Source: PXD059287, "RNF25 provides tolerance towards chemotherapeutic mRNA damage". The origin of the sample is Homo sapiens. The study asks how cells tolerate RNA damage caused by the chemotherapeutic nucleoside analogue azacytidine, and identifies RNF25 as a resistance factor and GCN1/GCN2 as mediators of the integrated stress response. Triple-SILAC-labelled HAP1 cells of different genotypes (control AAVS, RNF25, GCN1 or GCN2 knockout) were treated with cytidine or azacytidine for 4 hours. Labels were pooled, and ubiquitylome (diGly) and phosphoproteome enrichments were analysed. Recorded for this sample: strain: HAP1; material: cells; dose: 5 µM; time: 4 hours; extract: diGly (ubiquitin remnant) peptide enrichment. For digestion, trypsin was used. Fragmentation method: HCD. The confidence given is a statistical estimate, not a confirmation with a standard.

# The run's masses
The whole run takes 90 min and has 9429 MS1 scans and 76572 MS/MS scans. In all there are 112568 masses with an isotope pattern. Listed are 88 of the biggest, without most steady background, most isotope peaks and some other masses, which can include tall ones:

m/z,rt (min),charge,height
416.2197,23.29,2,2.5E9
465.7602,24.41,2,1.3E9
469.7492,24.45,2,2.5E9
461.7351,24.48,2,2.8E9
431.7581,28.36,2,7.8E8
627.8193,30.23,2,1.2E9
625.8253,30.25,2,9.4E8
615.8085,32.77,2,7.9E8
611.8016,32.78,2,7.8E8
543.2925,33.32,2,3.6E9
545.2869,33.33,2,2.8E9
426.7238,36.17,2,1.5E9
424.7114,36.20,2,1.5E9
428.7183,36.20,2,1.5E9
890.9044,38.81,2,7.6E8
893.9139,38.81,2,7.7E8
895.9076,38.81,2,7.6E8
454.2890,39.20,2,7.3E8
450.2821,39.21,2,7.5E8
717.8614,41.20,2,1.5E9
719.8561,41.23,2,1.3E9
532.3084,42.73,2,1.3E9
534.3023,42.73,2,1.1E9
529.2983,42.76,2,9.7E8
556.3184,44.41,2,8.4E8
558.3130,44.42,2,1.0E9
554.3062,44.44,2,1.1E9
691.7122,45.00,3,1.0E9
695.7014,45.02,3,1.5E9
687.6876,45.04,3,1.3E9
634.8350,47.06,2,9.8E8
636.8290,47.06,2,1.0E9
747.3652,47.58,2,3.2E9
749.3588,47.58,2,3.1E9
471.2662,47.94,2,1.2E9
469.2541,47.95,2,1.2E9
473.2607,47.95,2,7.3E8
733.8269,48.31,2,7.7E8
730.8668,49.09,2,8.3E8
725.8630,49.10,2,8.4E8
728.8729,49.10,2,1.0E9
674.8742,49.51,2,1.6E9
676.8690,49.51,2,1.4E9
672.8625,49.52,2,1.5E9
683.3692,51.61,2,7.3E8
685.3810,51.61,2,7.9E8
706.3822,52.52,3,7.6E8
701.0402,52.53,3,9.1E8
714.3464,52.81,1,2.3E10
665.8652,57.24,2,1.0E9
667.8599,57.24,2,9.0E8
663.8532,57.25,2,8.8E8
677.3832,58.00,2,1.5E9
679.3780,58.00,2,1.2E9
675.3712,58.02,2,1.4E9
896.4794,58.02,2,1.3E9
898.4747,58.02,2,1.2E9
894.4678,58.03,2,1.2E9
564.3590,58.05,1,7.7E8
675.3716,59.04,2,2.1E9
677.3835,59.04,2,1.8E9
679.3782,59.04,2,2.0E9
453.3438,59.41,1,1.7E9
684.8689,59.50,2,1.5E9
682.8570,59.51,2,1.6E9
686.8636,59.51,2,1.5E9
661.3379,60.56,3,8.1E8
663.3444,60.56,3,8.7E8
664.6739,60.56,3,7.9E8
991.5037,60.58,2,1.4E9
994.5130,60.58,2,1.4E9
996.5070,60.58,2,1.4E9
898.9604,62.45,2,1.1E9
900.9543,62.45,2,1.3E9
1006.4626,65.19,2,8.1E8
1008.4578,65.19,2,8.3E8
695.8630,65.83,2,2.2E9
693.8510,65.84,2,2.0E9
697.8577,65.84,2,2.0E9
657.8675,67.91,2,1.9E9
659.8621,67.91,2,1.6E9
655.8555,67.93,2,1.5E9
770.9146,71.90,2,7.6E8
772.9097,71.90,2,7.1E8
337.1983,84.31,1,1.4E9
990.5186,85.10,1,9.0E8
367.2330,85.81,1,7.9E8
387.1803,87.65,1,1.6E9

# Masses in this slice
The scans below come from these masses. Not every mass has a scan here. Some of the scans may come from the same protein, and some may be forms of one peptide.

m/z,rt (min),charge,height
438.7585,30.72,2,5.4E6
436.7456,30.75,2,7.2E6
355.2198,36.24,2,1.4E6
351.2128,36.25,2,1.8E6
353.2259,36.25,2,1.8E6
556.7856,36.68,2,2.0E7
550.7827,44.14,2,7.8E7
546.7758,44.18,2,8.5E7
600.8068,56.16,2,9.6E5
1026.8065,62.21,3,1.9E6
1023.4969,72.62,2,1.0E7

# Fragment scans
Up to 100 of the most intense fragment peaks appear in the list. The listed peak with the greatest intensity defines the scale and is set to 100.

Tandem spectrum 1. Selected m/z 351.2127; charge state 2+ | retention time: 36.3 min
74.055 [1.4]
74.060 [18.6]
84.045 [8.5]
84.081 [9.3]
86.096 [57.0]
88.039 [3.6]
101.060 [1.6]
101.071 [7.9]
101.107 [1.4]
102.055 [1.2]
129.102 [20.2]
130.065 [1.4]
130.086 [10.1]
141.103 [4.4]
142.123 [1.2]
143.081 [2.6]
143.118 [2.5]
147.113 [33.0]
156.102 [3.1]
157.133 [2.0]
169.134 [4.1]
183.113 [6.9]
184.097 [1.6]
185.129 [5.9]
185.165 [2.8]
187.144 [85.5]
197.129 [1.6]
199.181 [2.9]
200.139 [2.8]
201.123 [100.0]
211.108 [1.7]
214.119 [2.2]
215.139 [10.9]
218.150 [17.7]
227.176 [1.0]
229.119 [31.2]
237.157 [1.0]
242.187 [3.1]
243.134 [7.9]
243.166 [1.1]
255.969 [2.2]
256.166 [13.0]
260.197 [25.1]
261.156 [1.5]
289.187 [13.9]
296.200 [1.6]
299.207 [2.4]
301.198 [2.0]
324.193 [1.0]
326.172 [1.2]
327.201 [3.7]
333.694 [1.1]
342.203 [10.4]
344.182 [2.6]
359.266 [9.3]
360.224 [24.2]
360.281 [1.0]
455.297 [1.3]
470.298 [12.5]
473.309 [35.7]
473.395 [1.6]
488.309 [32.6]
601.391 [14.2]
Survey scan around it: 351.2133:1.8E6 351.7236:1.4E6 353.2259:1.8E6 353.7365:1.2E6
Peptide candidates:
* DIIAAAK, favoured
* DLLAAAK, outside chance
These differ only by I and L, which have the same mass.
From: Vinculin (VCL, P18206) (or a close relative)
Annotated peaks, taking the likeliest candidate:
  147.113 y1+
  218.150 y2+
  289.187 y3+
  360.224 y4+
  473.309 y5+
  237.157 y5++
  229.119 b2+
  342.203 b3+
  129.102 y1-H2O+
  130.086 y1-NH3+
  200.139 y2-H2O+
  211.108 b2-H2O+
  324.193 b3-H2O+
  88.039 a1+
  201.123 a2+
  143.081 AA internal
  157.133 IA-CO internal
  185.129 IA internal
  199.181 II-CO internal
  214.119 AAA internal
  227.176 II internal
  256.166 IAA internal
  327.201 IAAA internal
  84.081 imm. K-NH3
  86.096 imm. L/I
  101.107 imm. K

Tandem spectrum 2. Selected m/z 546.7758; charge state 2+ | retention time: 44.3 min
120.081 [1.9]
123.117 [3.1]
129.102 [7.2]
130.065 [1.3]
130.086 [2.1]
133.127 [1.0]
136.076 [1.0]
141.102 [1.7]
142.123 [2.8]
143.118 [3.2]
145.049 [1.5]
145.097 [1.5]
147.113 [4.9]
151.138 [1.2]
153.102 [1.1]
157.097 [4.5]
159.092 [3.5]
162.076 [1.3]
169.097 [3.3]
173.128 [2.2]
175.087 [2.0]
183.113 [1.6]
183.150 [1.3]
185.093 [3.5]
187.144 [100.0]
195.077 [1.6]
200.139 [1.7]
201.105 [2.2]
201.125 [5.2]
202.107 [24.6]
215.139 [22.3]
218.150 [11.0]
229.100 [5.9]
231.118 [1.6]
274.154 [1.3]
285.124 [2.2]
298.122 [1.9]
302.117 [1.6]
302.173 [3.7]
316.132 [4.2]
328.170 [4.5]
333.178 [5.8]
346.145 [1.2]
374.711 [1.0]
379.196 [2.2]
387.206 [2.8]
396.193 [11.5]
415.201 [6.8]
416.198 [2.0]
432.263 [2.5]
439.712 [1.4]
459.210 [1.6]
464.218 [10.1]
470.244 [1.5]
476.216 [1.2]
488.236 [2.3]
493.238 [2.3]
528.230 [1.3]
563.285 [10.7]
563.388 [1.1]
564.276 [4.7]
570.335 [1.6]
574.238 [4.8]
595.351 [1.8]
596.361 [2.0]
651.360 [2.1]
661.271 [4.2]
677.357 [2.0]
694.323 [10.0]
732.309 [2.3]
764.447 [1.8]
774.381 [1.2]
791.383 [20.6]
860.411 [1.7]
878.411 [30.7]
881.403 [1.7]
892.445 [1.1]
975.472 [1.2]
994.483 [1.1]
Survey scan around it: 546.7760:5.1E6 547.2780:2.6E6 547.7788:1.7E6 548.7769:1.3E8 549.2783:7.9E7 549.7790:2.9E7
Peptide candidates:
* TISPMVMDAK, secure
From: Vinculin (VCL, P18206)
Annotated peaks:
  147.113 y1+
  218.150 y2+
  333.178 y3+
  464.218 y4+
  563.285 y5+
  694.323 y6+
  791.383 y7+
  396.193 y7++
  878.411 y8+
  439.712 y8++
  215.139 b2+
  302.173 b3+
  129.102 y1-H2O+
  130.086 y1-NH3+
  200.139 y2-H2O+
  201.125 y2-NH3+
  187.144 a2+
  157.097 SP-CO internal
  185.093 SP internal
  201.105 PM-CO internal
  229.100 PM internal
  231.118 MV internal
  298.122 SPM-H2O internal
  316.132 SPM internal
  328.170 PMV internal
  346.145 VMD internal
  415.201 SPMV internal
  459.210 PMVM internal
  574.238 PMVMD internal

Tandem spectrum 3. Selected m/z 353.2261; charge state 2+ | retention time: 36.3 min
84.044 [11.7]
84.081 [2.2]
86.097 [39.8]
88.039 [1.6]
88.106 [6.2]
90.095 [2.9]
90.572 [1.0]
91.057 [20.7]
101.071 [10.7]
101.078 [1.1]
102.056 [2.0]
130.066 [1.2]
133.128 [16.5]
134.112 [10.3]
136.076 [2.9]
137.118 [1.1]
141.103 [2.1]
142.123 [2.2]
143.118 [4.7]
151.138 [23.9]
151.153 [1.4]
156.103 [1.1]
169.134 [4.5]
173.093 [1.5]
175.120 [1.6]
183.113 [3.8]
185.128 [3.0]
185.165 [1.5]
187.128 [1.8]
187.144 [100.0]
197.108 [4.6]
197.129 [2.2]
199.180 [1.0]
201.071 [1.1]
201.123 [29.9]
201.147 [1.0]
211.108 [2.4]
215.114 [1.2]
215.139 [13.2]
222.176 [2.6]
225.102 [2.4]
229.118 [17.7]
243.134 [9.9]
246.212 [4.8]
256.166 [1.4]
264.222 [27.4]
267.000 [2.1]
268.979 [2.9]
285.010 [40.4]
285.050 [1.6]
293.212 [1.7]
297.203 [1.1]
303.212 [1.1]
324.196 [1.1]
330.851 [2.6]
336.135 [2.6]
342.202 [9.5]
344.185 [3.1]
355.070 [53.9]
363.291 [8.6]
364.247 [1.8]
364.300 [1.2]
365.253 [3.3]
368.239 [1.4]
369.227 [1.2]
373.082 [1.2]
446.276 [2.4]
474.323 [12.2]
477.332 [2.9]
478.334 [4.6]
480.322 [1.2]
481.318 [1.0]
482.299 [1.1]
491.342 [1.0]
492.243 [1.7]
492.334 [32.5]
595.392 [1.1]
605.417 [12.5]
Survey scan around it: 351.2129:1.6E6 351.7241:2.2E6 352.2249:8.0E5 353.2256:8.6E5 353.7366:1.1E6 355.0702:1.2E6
Peptide candidates:
* DIIAAAK(+4), uncertain
* DLLAAAK(+4), outside chance
These differ only by I and L, which have the same mass.
From: Vinculin (VCL, P18206) (or a close relative), if the peptide is right
Annotated peaks, taking the likeliest candidate:
  151.138 y1+
  222.176 y2+
  293.212 y3+
  364.247 y4+
  477.332 y5+
  229.118 b2+
  342.202 b3+
  133.128 y1-H2O+
  134.112 y1-NH3+
  211.108 b2-H2O+
  324.196 b3-H2O+
  88.039 a1+
  201.123 a2+
  256.166 IAA internal
  86.097 imm. L/I

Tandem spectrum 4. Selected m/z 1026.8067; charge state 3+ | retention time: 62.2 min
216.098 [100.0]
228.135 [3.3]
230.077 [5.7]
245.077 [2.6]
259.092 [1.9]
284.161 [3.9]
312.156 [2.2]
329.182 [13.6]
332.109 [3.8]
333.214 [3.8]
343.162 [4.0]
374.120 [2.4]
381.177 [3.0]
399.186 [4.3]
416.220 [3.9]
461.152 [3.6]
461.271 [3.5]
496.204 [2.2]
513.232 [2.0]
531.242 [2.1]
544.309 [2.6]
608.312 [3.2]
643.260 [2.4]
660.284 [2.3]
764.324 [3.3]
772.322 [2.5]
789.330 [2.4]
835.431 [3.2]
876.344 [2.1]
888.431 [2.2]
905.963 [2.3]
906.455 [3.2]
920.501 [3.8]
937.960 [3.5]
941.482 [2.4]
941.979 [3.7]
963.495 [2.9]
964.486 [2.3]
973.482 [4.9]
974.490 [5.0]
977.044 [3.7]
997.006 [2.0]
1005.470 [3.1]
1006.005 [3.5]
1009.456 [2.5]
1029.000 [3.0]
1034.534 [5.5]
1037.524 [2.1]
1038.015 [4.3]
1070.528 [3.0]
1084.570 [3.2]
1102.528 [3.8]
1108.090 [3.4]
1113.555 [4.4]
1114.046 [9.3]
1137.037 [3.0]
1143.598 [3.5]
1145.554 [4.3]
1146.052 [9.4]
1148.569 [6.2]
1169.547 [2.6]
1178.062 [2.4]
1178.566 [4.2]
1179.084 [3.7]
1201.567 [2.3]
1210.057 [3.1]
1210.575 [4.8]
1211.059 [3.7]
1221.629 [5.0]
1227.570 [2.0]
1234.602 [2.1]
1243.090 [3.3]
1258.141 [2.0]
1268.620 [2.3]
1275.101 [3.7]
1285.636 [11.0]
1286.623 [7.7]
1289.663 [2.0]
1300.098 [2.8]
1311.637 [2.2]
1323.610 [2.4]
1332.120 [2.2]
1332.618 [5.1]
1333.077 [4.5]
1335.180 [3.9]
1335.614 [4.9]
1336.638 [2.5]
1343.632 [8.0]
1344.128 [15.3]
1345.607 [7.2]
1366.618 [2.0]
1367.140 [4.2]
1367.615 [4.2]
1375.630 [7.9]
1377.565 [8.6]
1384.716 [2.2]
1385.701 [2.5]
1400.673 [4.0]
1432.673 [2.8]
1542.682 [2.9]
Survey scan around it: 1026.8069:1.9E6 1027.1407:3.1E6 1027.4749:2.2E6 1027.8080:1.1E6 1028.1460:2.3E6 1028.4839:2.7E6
Peptide candidates:
* TNISDEESEQATEM(ox)LVHNAQNLM(ox)QSVK, secure
From: Vinculin (VCL, P18206)
Annotated peaks:
  333.214 y3+
  461.271 y4+
  608.312 y5+
  835.431 y7+
  963.495 y8+
  1034.534 y9+
  1148.569 y10+
  1285.636 y11+
  1384.716 y12+
  937.960 y16++
  973.482 y17++
  1037.524 y18++
  1145.554 y20++
  1210.057 y21++
  1332.120 y23++
  1375.630 y24++
  216.098 b2+
  329.182 b3+
  416.220 b4+
  531.242 b5+
  660.284 b6+
  789.330 b7+
  876.344 b8+
  544.309 y5-CH4SO+
  1084.570 y10-CH4SO+
  1221.629 y11-CH4SO+
  1268.620 y11-NH3+
  905.963 y16-CH4SO++
  941.482 y17-CH4SO++
  964.486 y17-H2O++
  1029.000 y18-NH3++
  1113.555 y20-CH4SO++
  1137.037 y20-NH3++
  1178.062 y21-CH4SO++
  1201.567 y21-NH3++
  1300.098 y23-CH4SO++
  1323.610 y23-NH3++
  1366.618 y24-H2O++
  312.156 b3-NH3+
  399.186 b4-NH3+
  513.232 b5-H2O+
  643.260 b6-NH3+
  1005.470 parent-CH4SO+++
  228.135 NI internal
  245.077 DE internal
  259.092 EE internal
  332.109 SDE internal
  374.120 DEE internal
  461.152 SDEE internal
  941.979 y17-CH4SO++ isotope
  1146.052 y20++ isotope
  1178.566 y21-CH4SO++ isotope
  1332.618 y23++ isotope

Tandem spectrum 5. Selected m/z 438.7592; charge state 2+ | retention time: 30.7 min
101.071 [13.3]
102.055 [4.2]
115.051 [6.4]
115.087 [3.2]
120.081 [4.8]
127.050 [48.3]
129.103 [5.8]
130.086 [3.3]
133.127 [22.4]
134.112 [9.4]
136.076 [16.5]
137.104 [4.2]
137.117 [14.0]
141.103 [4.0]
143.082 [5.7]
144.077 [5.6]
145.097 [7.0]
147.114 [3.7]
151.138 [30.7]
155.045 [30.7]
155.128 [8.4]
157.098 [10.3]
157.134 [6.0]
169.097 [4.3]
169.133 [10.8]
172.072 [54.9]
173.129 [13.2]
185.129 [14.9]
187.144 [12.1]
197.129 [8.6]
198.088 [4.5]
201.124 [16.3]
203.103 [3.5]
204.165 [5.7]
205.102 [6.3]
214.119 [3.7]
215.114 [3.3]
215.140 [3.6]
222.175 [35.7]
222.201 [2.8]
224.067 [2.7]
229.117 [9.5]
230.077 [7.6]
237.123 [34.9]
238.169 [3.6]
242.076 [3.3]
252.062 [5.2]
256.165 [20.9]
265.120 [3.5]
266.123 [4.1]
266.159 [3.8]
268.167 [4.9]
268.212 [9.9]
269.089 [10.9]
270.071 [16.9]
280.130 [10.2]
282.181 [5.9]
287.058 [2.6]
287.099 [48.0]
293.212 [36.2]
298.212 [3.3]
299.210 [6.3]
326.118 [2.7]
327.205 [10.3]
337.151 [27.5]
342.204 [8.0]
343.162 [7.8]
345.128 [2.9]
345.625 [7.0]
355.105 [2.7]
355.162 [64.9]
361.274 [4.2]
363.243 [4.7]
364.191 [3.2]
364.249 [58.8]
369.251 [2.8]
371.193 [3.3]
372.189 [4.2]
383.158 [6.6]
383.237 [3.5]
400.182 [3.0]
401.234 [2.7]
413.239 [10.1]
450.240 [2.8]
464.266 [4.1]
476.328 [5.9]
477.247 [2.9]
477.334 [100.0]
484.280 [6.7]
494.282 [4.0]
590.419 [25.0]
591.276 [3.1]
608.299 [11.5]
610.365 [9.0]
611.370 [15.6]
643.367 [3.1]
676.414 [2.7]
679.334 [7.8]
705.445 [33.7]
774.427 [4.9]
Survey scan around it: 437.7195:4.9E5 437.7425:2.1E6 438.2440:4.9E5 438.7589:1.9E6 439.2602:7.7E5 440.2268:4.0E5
Peptide candidates:
* GNDIIAAAK(+4), secure
From: Vinculin (VCL, P18206)
Annotated peaks:
  151.138 y1+
  222.175 y2+
  293.212 y3+
  364.249 y4+
  477.334 y5+
  590.419 y6+
  705.445 y7+
  172.072 b2+
  287.099 b3+
  400.182 b4+
  133.127 y1-H2O+
  134.112 y1-NH3+
  204.165 y2-H2O+
  155.045 b2-NH3+
  269.089 b3-H2O+
  270.071 b3-NH3+
  383.158 b4-NH3+
  144.077 a2+
  372.189 a4+
  115.087 AA-CO internal
  143.082 AA internal
  157.134 IA-CO internal
  185.129 IA internal
  201.124 DI-CO internal
  214.119 AAA internal
  229.117 DI internal
  230.077 ND internal
  256.165 IAA internal
  298.212 IIA internal
  327.205 IAAA internal
  342.204 DII internal
  343.162 NDI internal
  369.251 IIAA internal
  413.239 DIIA internal

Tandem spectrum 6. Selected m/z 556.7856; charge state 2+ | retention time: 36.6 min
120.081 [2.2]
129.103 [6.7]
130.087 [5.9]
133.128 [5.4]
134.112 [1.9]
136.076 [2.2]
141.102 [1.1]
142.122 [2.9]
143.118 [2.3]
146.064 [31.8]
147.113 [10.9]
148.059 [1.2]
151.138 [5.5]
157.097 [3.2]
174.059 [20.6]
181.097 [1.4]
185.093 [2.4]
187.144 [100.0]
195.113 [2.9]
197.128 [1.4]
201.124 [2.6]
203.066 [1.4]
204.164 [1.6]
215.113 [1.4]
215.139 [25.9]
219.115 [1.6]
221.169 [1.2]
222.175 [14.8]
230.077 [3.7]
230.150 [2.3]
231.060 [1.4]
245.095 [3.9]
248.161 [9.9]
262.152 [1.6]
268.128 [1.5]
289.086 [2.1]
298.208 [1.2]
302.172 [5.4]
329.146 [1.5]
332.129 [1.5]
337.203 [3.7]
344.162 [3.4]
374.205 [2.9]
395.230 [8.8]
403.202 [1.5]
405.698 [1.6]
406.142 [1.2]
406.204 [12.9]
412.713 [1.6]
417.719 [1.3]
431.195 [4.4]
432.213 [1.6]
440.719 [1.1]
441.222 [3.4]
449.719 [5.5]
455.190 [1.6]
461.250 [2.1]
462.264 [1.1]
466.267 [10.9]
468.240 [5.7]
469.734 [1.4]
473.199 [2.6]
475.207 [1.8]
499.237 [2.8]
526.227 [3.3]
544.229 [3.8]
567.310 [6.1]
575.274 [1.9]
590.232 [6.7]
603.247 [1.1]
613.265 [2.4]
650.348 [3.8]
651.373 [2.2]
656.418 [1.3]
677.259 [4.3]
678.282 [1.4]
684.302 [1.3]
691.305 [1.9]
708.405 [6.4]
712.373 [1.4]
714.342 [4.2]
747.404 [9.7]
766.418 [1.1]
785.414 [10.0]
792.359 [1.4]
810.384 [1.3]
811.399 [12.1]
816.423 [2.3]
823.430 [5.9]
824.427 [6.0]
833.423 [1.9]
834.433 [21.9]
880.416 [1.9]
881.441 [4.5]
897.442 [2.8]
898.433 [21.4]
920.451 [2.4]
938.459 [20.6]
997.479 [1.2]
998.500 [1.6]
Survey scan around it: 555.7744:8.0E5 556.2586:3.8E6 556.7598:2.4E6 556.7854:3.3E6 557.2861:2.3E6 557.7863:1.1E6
Against scan 2, the neutral mass is about 20.02 Da heavier. Shared peaks include scan 2's b2+ and b3+. Moved by the same mass, divided by the ion's charge: that scan's y6+ to 714.342, y7+ to 811.399, y7++ to 406.204, y8+ to 898.433, y8++ to 449.719.
Peptide candidates:
* TISPM(ox)VMDAK(+4), secure
From: Vinculin (VCL, P18206)
Annotated peaks:
  151.138 y1+
  222.175 y2+
  337.203 y3+
  468.240 y4+
  567.310 y5+
  714.342 y6+
  811.399 y7+
  406.204 y7++
  898.433 y8+
  449.719 y8++
  215.139 b2+
  302.172 b3+
  133.128 y1-H2O+
  134.112 y1-NH3+
  204.164 y2-H2O+
  650.348 y6-CH4SO+
  747.404 y7-CH4SO+
  374.205 y7-CH4SO++
  834.433 y8-CH4SO+
  880.416 y8-H2O+
  417.719 y8-CH4SO++
  440.719 y8-H2O++
  197.128 b2-H2O+
  712.373 b7-CH4SO+
  187.144 a2+
  157.097 SP-CO internal
  185.093 SP internal
  201.124 IS internal
  245.095 PM(ox) internal
  332.129 SPM(ox) internal
  344.162 PM(ox)V internal
  431.195 SPM(ox)V internal
  475.207 PM(ox)VM internal
  590.232 PM(ox)VMD internal

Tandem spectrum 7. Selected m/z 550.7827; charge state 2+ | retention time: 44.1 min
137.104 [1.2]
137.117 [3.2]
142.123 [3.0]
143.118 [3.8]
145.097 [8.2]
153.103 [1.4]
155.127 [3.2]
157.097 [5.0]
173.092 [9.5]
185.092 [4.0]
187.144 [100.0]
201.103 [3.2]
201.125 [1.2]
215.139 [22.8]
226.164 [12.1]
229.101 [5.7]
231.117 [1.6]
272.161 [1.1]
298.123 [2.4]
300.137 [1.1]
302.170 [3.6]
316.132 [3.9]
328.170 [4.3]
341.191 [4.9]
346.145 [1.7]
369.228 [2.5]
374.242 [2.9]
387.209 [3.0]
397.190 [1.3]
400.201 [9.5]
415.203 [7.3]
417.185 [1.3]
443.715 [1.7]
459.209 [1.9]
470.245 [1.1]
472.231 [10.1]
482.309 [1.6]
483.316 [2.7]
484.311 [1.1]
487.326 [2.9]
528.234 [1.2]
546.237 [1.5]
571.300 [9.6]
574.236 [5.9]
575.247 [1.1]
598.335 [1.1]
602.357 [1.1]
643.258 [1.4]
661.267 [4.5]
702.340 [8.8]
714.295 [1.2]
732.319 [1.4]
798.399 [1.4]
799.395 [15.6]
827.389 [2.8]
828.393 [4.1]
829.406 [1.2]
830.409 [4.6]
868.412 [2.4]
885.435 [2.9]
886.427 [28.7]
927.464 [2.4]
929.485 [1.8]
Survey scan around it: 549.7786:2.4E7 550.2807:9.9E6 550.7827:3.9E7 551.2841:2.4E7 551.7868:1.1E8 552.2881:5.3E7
Against scan 2, this peptide measures about 8.01 Da heavier. Shared peaks include scan 2's b2+ and b3+. Moved by the same mass: that scan's y1+ to 155.127, y2+ to 226.164, y3+ to 341.191, y4+ to 472.231, y5+ to 571.300.
Peptide candidates:
* TISPMVMDAK(+8), secure
From: Vinculin (VCL, P18206)
Annotated peaks:
  155.127 y1+
  226.164 y2+
  341.191 y3+
  472.231 y4+
  571.300 y5+
  702.340 y6+
  799.395 y7+
  400.201 y7++
  886.427 y8+
  443.715 y8++
  215.139 b2+
  302.170 b3+
  137.117 y1-H2O+
  868.412 y8-H2O+
  187.144 a2+
  157.097 SP-CO internal
  185.092 SP internal
  201.125 IS internal
  229.101 PM internal
  231.117 MV internal
  298.123 SPM-H2O internal
  316.132 SPM internal
  328.170 PMV internal
  346.145 VMD internal
  415.203 SPMV internal
  459.209 PMVM internal
  574.236 PMVMD internal

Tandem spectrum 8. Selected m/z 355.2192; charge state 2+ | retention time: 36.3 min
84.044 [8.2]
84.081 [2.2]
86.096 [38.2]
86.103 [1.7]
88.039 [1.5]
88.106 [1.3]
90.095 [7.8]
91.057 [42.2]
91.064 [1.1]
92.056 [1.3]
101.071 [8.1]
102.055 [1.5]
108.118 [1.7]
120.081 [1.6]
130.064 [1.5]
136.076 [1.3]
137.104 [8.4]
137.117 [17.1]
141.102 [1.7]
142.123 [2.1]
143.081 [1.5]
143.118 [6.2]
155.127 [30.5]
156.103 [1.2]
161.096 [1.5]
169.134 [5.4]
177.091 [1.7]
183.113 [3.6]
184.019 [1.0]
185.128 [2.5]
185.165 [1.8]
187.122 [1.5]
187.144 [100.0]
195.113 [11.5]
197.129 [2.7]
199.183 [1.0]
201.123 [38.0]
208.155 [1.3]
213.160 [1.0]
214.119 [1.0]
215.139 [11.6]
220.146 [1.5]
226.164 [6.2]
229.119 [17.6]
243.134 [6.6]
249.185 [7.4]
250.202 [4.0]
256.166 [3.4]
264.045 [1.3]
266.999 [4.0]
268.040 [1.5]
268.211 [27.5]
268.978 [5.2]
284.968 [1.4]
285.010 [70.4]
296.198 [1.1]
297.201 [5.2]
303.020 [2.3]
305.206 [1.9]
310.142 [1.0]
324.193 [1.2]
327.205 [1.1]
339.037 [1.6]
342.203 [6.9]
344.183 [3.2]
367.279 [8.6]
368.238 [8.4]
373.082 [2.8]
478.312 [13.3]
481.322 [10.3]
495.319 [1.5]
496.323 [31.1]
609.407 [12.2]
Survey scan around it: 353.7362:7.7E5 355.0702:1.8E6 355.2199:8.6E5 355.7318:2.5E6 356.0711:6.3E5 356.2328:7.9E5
Peptide candidates:
* DIIAAAK(+8), favoured
* DLLAAAK(+8), outside chance
These differ only by I and L, which have the same mass.
From: Vinculin (VCL, P18206) (or a close relative)
Annotated peaks, taking the likeliest candidate:
  155.127 y1+
  226.164 y2+
  297.201 y3+
  368.238 y4+
  481.322 y5+
  229.119 b2+
  342.203 b3+
  137.117 y1-H2O+
  208.155 y2-H2O+
  324.193 b3-H2O+
  88.039 a1+
  201.123 a2+
  214.119 AAA internal
  256.166 IAA internal
  327.205 IAAA internal
  86.096 imm. L/I

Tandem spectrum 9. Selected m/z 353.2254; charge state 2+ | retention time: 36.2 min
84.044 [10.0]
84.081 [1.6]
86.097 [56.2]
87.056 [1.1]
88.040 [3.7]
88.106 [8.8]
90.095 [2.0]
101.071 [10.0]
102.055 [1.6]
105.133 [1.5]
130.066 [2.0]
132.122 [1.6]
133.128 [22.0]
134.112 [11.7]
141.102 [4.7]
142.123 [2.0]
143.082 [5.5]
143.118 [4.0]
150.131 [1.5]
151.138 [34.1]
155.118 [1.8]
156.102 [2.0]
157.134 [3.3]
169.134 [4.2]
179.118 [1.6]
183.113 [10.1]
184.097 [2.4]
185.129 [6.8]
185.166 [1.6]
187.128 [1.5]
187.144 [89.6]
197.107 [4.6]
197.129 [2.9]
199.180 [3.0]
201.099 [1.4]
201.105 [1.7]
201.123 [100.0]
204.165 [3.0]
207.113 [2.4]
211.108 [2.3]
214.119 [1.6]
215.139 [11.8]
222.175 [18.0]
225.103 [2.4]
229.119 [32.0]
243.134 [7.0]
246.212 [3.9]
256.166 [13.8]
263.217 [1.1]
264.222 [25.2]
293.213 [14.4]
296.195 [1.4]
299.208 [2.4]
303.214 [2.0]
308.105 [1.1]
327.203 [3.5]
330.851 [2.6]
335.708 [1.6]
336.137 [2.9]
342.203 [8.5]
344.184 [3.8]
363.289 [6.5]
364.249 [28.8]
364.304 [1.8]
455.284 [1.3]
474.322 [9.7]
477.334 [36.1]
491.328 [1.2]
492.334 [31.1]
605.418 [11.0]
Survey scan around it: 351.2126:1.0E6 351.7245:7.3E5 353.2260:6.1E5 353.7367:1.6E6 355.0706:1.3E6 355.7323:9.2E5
Compared with scan 5, this peptide measures about 171.07 Da lighter. The peaks in common include scan 5's y1+, y2+, y3+, y4+ and y5+. Shifted by that mass: that scan's b4+ to 229.119 (b2+ here).
Peptide candidates:
* DIIAAAK(+4), favoured
* DLLAAAK(+4), outside chance
These differ only by I and L, which have the same mass.
From: Vinculin (VCL, P18206) (or a close relative)
Annotated peaks, taking the likeliest candidate:
  151.138 y1+
  222.175 y2+
  293.213 y3+
  364.249 y4+
  477.334 y5+
  229.119 b2+
  342.203 b3+
  133.128 y1-H2O+
  134.112 y1-NH3+
  204.165 y2-H2O+
  211.108 b2-H2O+
  88.040 a1+
  201.123 a2+
  143.082 AA internal
  157.134 IA-CO internal
  185.129 IA internal
  214.119 AAA internal
  256.166 IAA internal
  327.203 IAAA internal
  86.097 imm. L/I

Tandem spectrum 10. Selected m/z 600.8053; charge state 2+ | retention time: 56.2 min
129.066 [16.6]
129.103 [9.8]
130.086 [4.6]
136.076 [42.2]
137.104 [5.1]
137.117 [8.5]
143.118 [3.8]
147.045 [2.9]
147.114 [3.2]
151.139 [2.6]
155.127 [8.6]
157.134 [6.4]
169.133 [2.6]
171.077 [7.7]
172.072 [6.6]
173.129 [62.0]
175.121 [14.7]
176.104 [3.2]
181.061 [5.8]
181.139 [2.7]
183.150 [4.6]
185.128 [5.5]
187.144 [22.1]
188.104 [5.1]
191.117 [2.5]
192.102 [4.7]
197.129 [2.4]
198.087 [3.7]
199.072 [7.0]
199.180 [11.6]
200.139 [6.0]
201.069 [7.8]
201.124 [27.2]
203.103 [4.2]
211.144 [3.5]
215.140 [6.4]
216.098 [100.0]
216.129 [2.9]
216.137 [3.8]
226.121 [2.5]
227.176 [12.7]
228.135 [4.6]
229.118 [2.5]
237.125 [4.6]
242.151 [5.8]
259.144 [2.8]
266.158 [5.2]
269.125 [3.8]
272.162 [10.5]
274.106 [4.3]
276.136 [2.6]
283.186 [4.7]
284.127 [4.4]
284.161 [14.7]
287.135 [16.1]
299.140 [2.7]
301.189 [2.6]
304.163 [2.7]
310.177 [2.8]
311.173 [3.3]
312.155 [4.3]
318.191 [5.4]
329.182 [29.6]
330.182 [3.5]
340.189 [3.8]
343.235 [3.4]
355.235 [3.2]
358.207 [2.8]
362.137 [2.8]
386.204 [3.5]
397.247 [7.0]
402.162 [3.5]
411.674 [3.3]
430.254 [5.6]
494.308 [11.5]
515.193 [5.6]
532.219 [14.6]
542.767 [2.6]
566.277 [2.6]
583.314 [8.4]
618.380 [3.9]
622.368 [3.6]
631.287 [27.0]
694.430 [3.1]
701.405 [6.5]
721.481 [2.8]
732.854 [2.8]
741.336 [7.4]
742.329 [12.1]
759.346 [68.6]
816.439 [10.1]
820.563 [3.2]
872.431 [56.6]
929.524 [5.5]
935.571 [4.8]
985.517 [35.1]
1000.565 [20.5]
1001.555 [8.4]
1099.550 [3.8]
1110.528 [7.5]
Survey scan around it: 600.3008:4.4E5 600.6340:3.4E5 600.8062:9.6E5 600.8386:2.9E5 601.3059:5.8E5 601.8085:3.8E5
Peptide candidates:
* TNLLQVC[+125.0477]ER, probable
From: Vinculin (VCL, P18206)
Annotated peaks:
  175.121 y1+
  304.163 y2+
  532.219 y3+
  631.287 y4+
  759.346 y5+
  872.431 y6+
  985.517 y7+
  1099.550 y8+
  216.098 b2+
  329.182 b3+
  287.135 y2-NH3+
  515.193 y3-NH3+
  741.336 y5-H2O+
  198.087 b2-H2O+
  199.072 b2-NH3+
  311.173 b3-H2O+
  312.155 b3-NH3+
  188.104 a2+
  301.189 a3+
  199.180 LL-CO internal
  200.139 NL-CO internal
  227.176 LL internal
  228.135 NL internal
  242.151 LQ internal
  355.235 LLQ internal

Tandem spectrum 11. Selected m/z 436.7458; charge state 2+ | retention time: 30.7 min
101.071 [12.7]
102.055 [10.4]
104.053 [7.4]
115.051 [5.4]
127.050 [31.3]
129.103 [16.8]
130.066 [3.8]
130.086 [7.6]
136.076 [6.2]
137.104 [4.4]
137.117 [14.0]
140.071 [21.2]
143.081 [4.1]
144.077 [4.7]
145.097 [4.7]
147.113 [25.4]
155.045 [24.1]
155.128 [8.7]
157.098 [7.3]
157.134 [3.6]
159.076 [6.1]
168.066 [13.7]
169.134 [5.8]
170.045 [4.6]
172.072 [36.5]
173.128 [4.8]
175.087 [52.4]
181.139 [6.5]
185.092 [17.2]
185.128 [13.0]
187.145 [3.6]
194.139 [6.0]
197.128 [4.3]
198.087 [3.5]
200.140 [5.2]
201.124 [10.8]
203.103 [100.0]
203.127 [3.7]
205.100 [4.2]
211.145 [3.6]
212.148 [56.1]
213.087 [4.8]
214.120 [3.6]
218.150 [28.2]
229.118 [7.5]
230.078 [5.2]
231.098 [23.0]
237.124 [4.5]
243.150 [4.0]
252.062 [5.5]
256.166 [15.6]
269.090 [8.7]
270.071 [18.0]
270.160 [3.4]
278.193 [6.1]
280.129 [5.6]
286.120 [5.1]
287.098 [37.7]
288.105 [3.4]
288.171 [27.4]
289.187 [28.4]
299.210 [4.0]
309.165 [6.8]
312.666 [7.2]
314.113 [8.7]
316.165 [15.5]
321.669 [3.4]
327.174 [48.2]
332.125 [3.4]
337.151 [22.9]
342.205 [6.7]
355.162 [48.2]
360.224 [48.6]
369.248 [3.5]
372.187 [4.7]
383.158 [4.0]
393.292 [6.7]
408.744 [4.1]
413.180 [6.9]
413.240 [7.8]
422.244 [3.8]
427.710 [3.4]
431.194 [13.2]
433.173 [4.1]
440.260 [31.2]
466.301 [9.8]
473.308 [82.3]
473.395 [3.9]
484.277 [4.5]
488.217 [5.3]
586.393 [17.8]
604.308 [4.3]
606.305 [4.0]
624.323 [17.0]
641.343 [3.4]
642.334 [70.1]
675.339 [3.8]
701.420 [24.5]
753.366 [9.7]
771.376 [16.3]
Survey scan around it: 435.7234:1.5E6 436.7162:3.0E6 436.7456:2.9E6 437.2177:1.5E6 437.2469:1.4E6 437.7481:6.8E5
Compared with scan 5, this peptide measures about 4.03 Da lighter. The peaks in common include that scan's b2+ and b3+. Shifted by that mass: that scan's y1+ to 147.113, y2+ to 218.150, y3+ to 289.187, y4+ to 360.224, y5+ to 473.308.
Peptide candidates:
* GNDIIAAAK, secure
From: Vinculin (VCL, P18206)
Annotated peaks:
  147.113 y1+
  218.150 y2+
  289.187 y3+
  360.224 y4+
  473.308 y5+
  586.393 y6+
  701.420 y7+
  172.072 b2+
  287.098 b3+
  129.103 y1-H2O+
  130.086 y1-NH3+
  200.140 y2-H2O+
  201.124 y2-NH3+
  342.205 y7-H2O++
  155.045 b2-NH3+
  269.090 b3-H2O+
  270.071 b3-NH3+
  383.158 b4-NH3+
  144.077 a2+
  214.120 AAA internal
  256.166 IAA internal
  369.248 IIAA internal
  413.240 DIIA internal

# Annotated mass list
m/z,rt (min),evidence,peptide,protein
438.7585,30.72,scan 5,GNDIIAAAK(+4),VCL
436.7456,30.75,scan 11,GNDIIAAAK,VCL
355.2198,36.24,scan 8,DIIAAAK(+8) (I or L uncertain),VCL (or a close relative)
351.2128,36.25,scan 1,DIIAAAK (I or L uncertain),VCL (or a close relative)
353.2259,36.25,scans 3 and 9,DIIAAAK(+4) (I or L uncertain),VCL (or a close relative)
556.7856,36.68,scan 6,TISPM(ox)VMDAK(+4),VCL
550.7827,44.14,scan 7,TISPMVMDAK(+8),VCL
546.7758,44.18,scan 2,TISPMVMDAK,VCL
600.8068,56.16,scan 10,TNLLQVC[+125.0477]ER,VCL
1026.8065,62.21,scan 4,TNISDEESEQATEM(ox)LVHNAQNLM(ox)QSVK,VCL
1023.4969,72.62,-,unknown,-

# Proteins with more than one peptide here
- Scans 1, 2, 4, 5, 6, 7, 8, 9, 10 and 11: 5 peptides of Vinculin (VCL, P18206). These scans cover residues 793-802, 984-992, 1047-1055 and 1077-1103 of its 1134 residues. 1 of the peptides could also come from a close relative. Scan 3 may belong here too.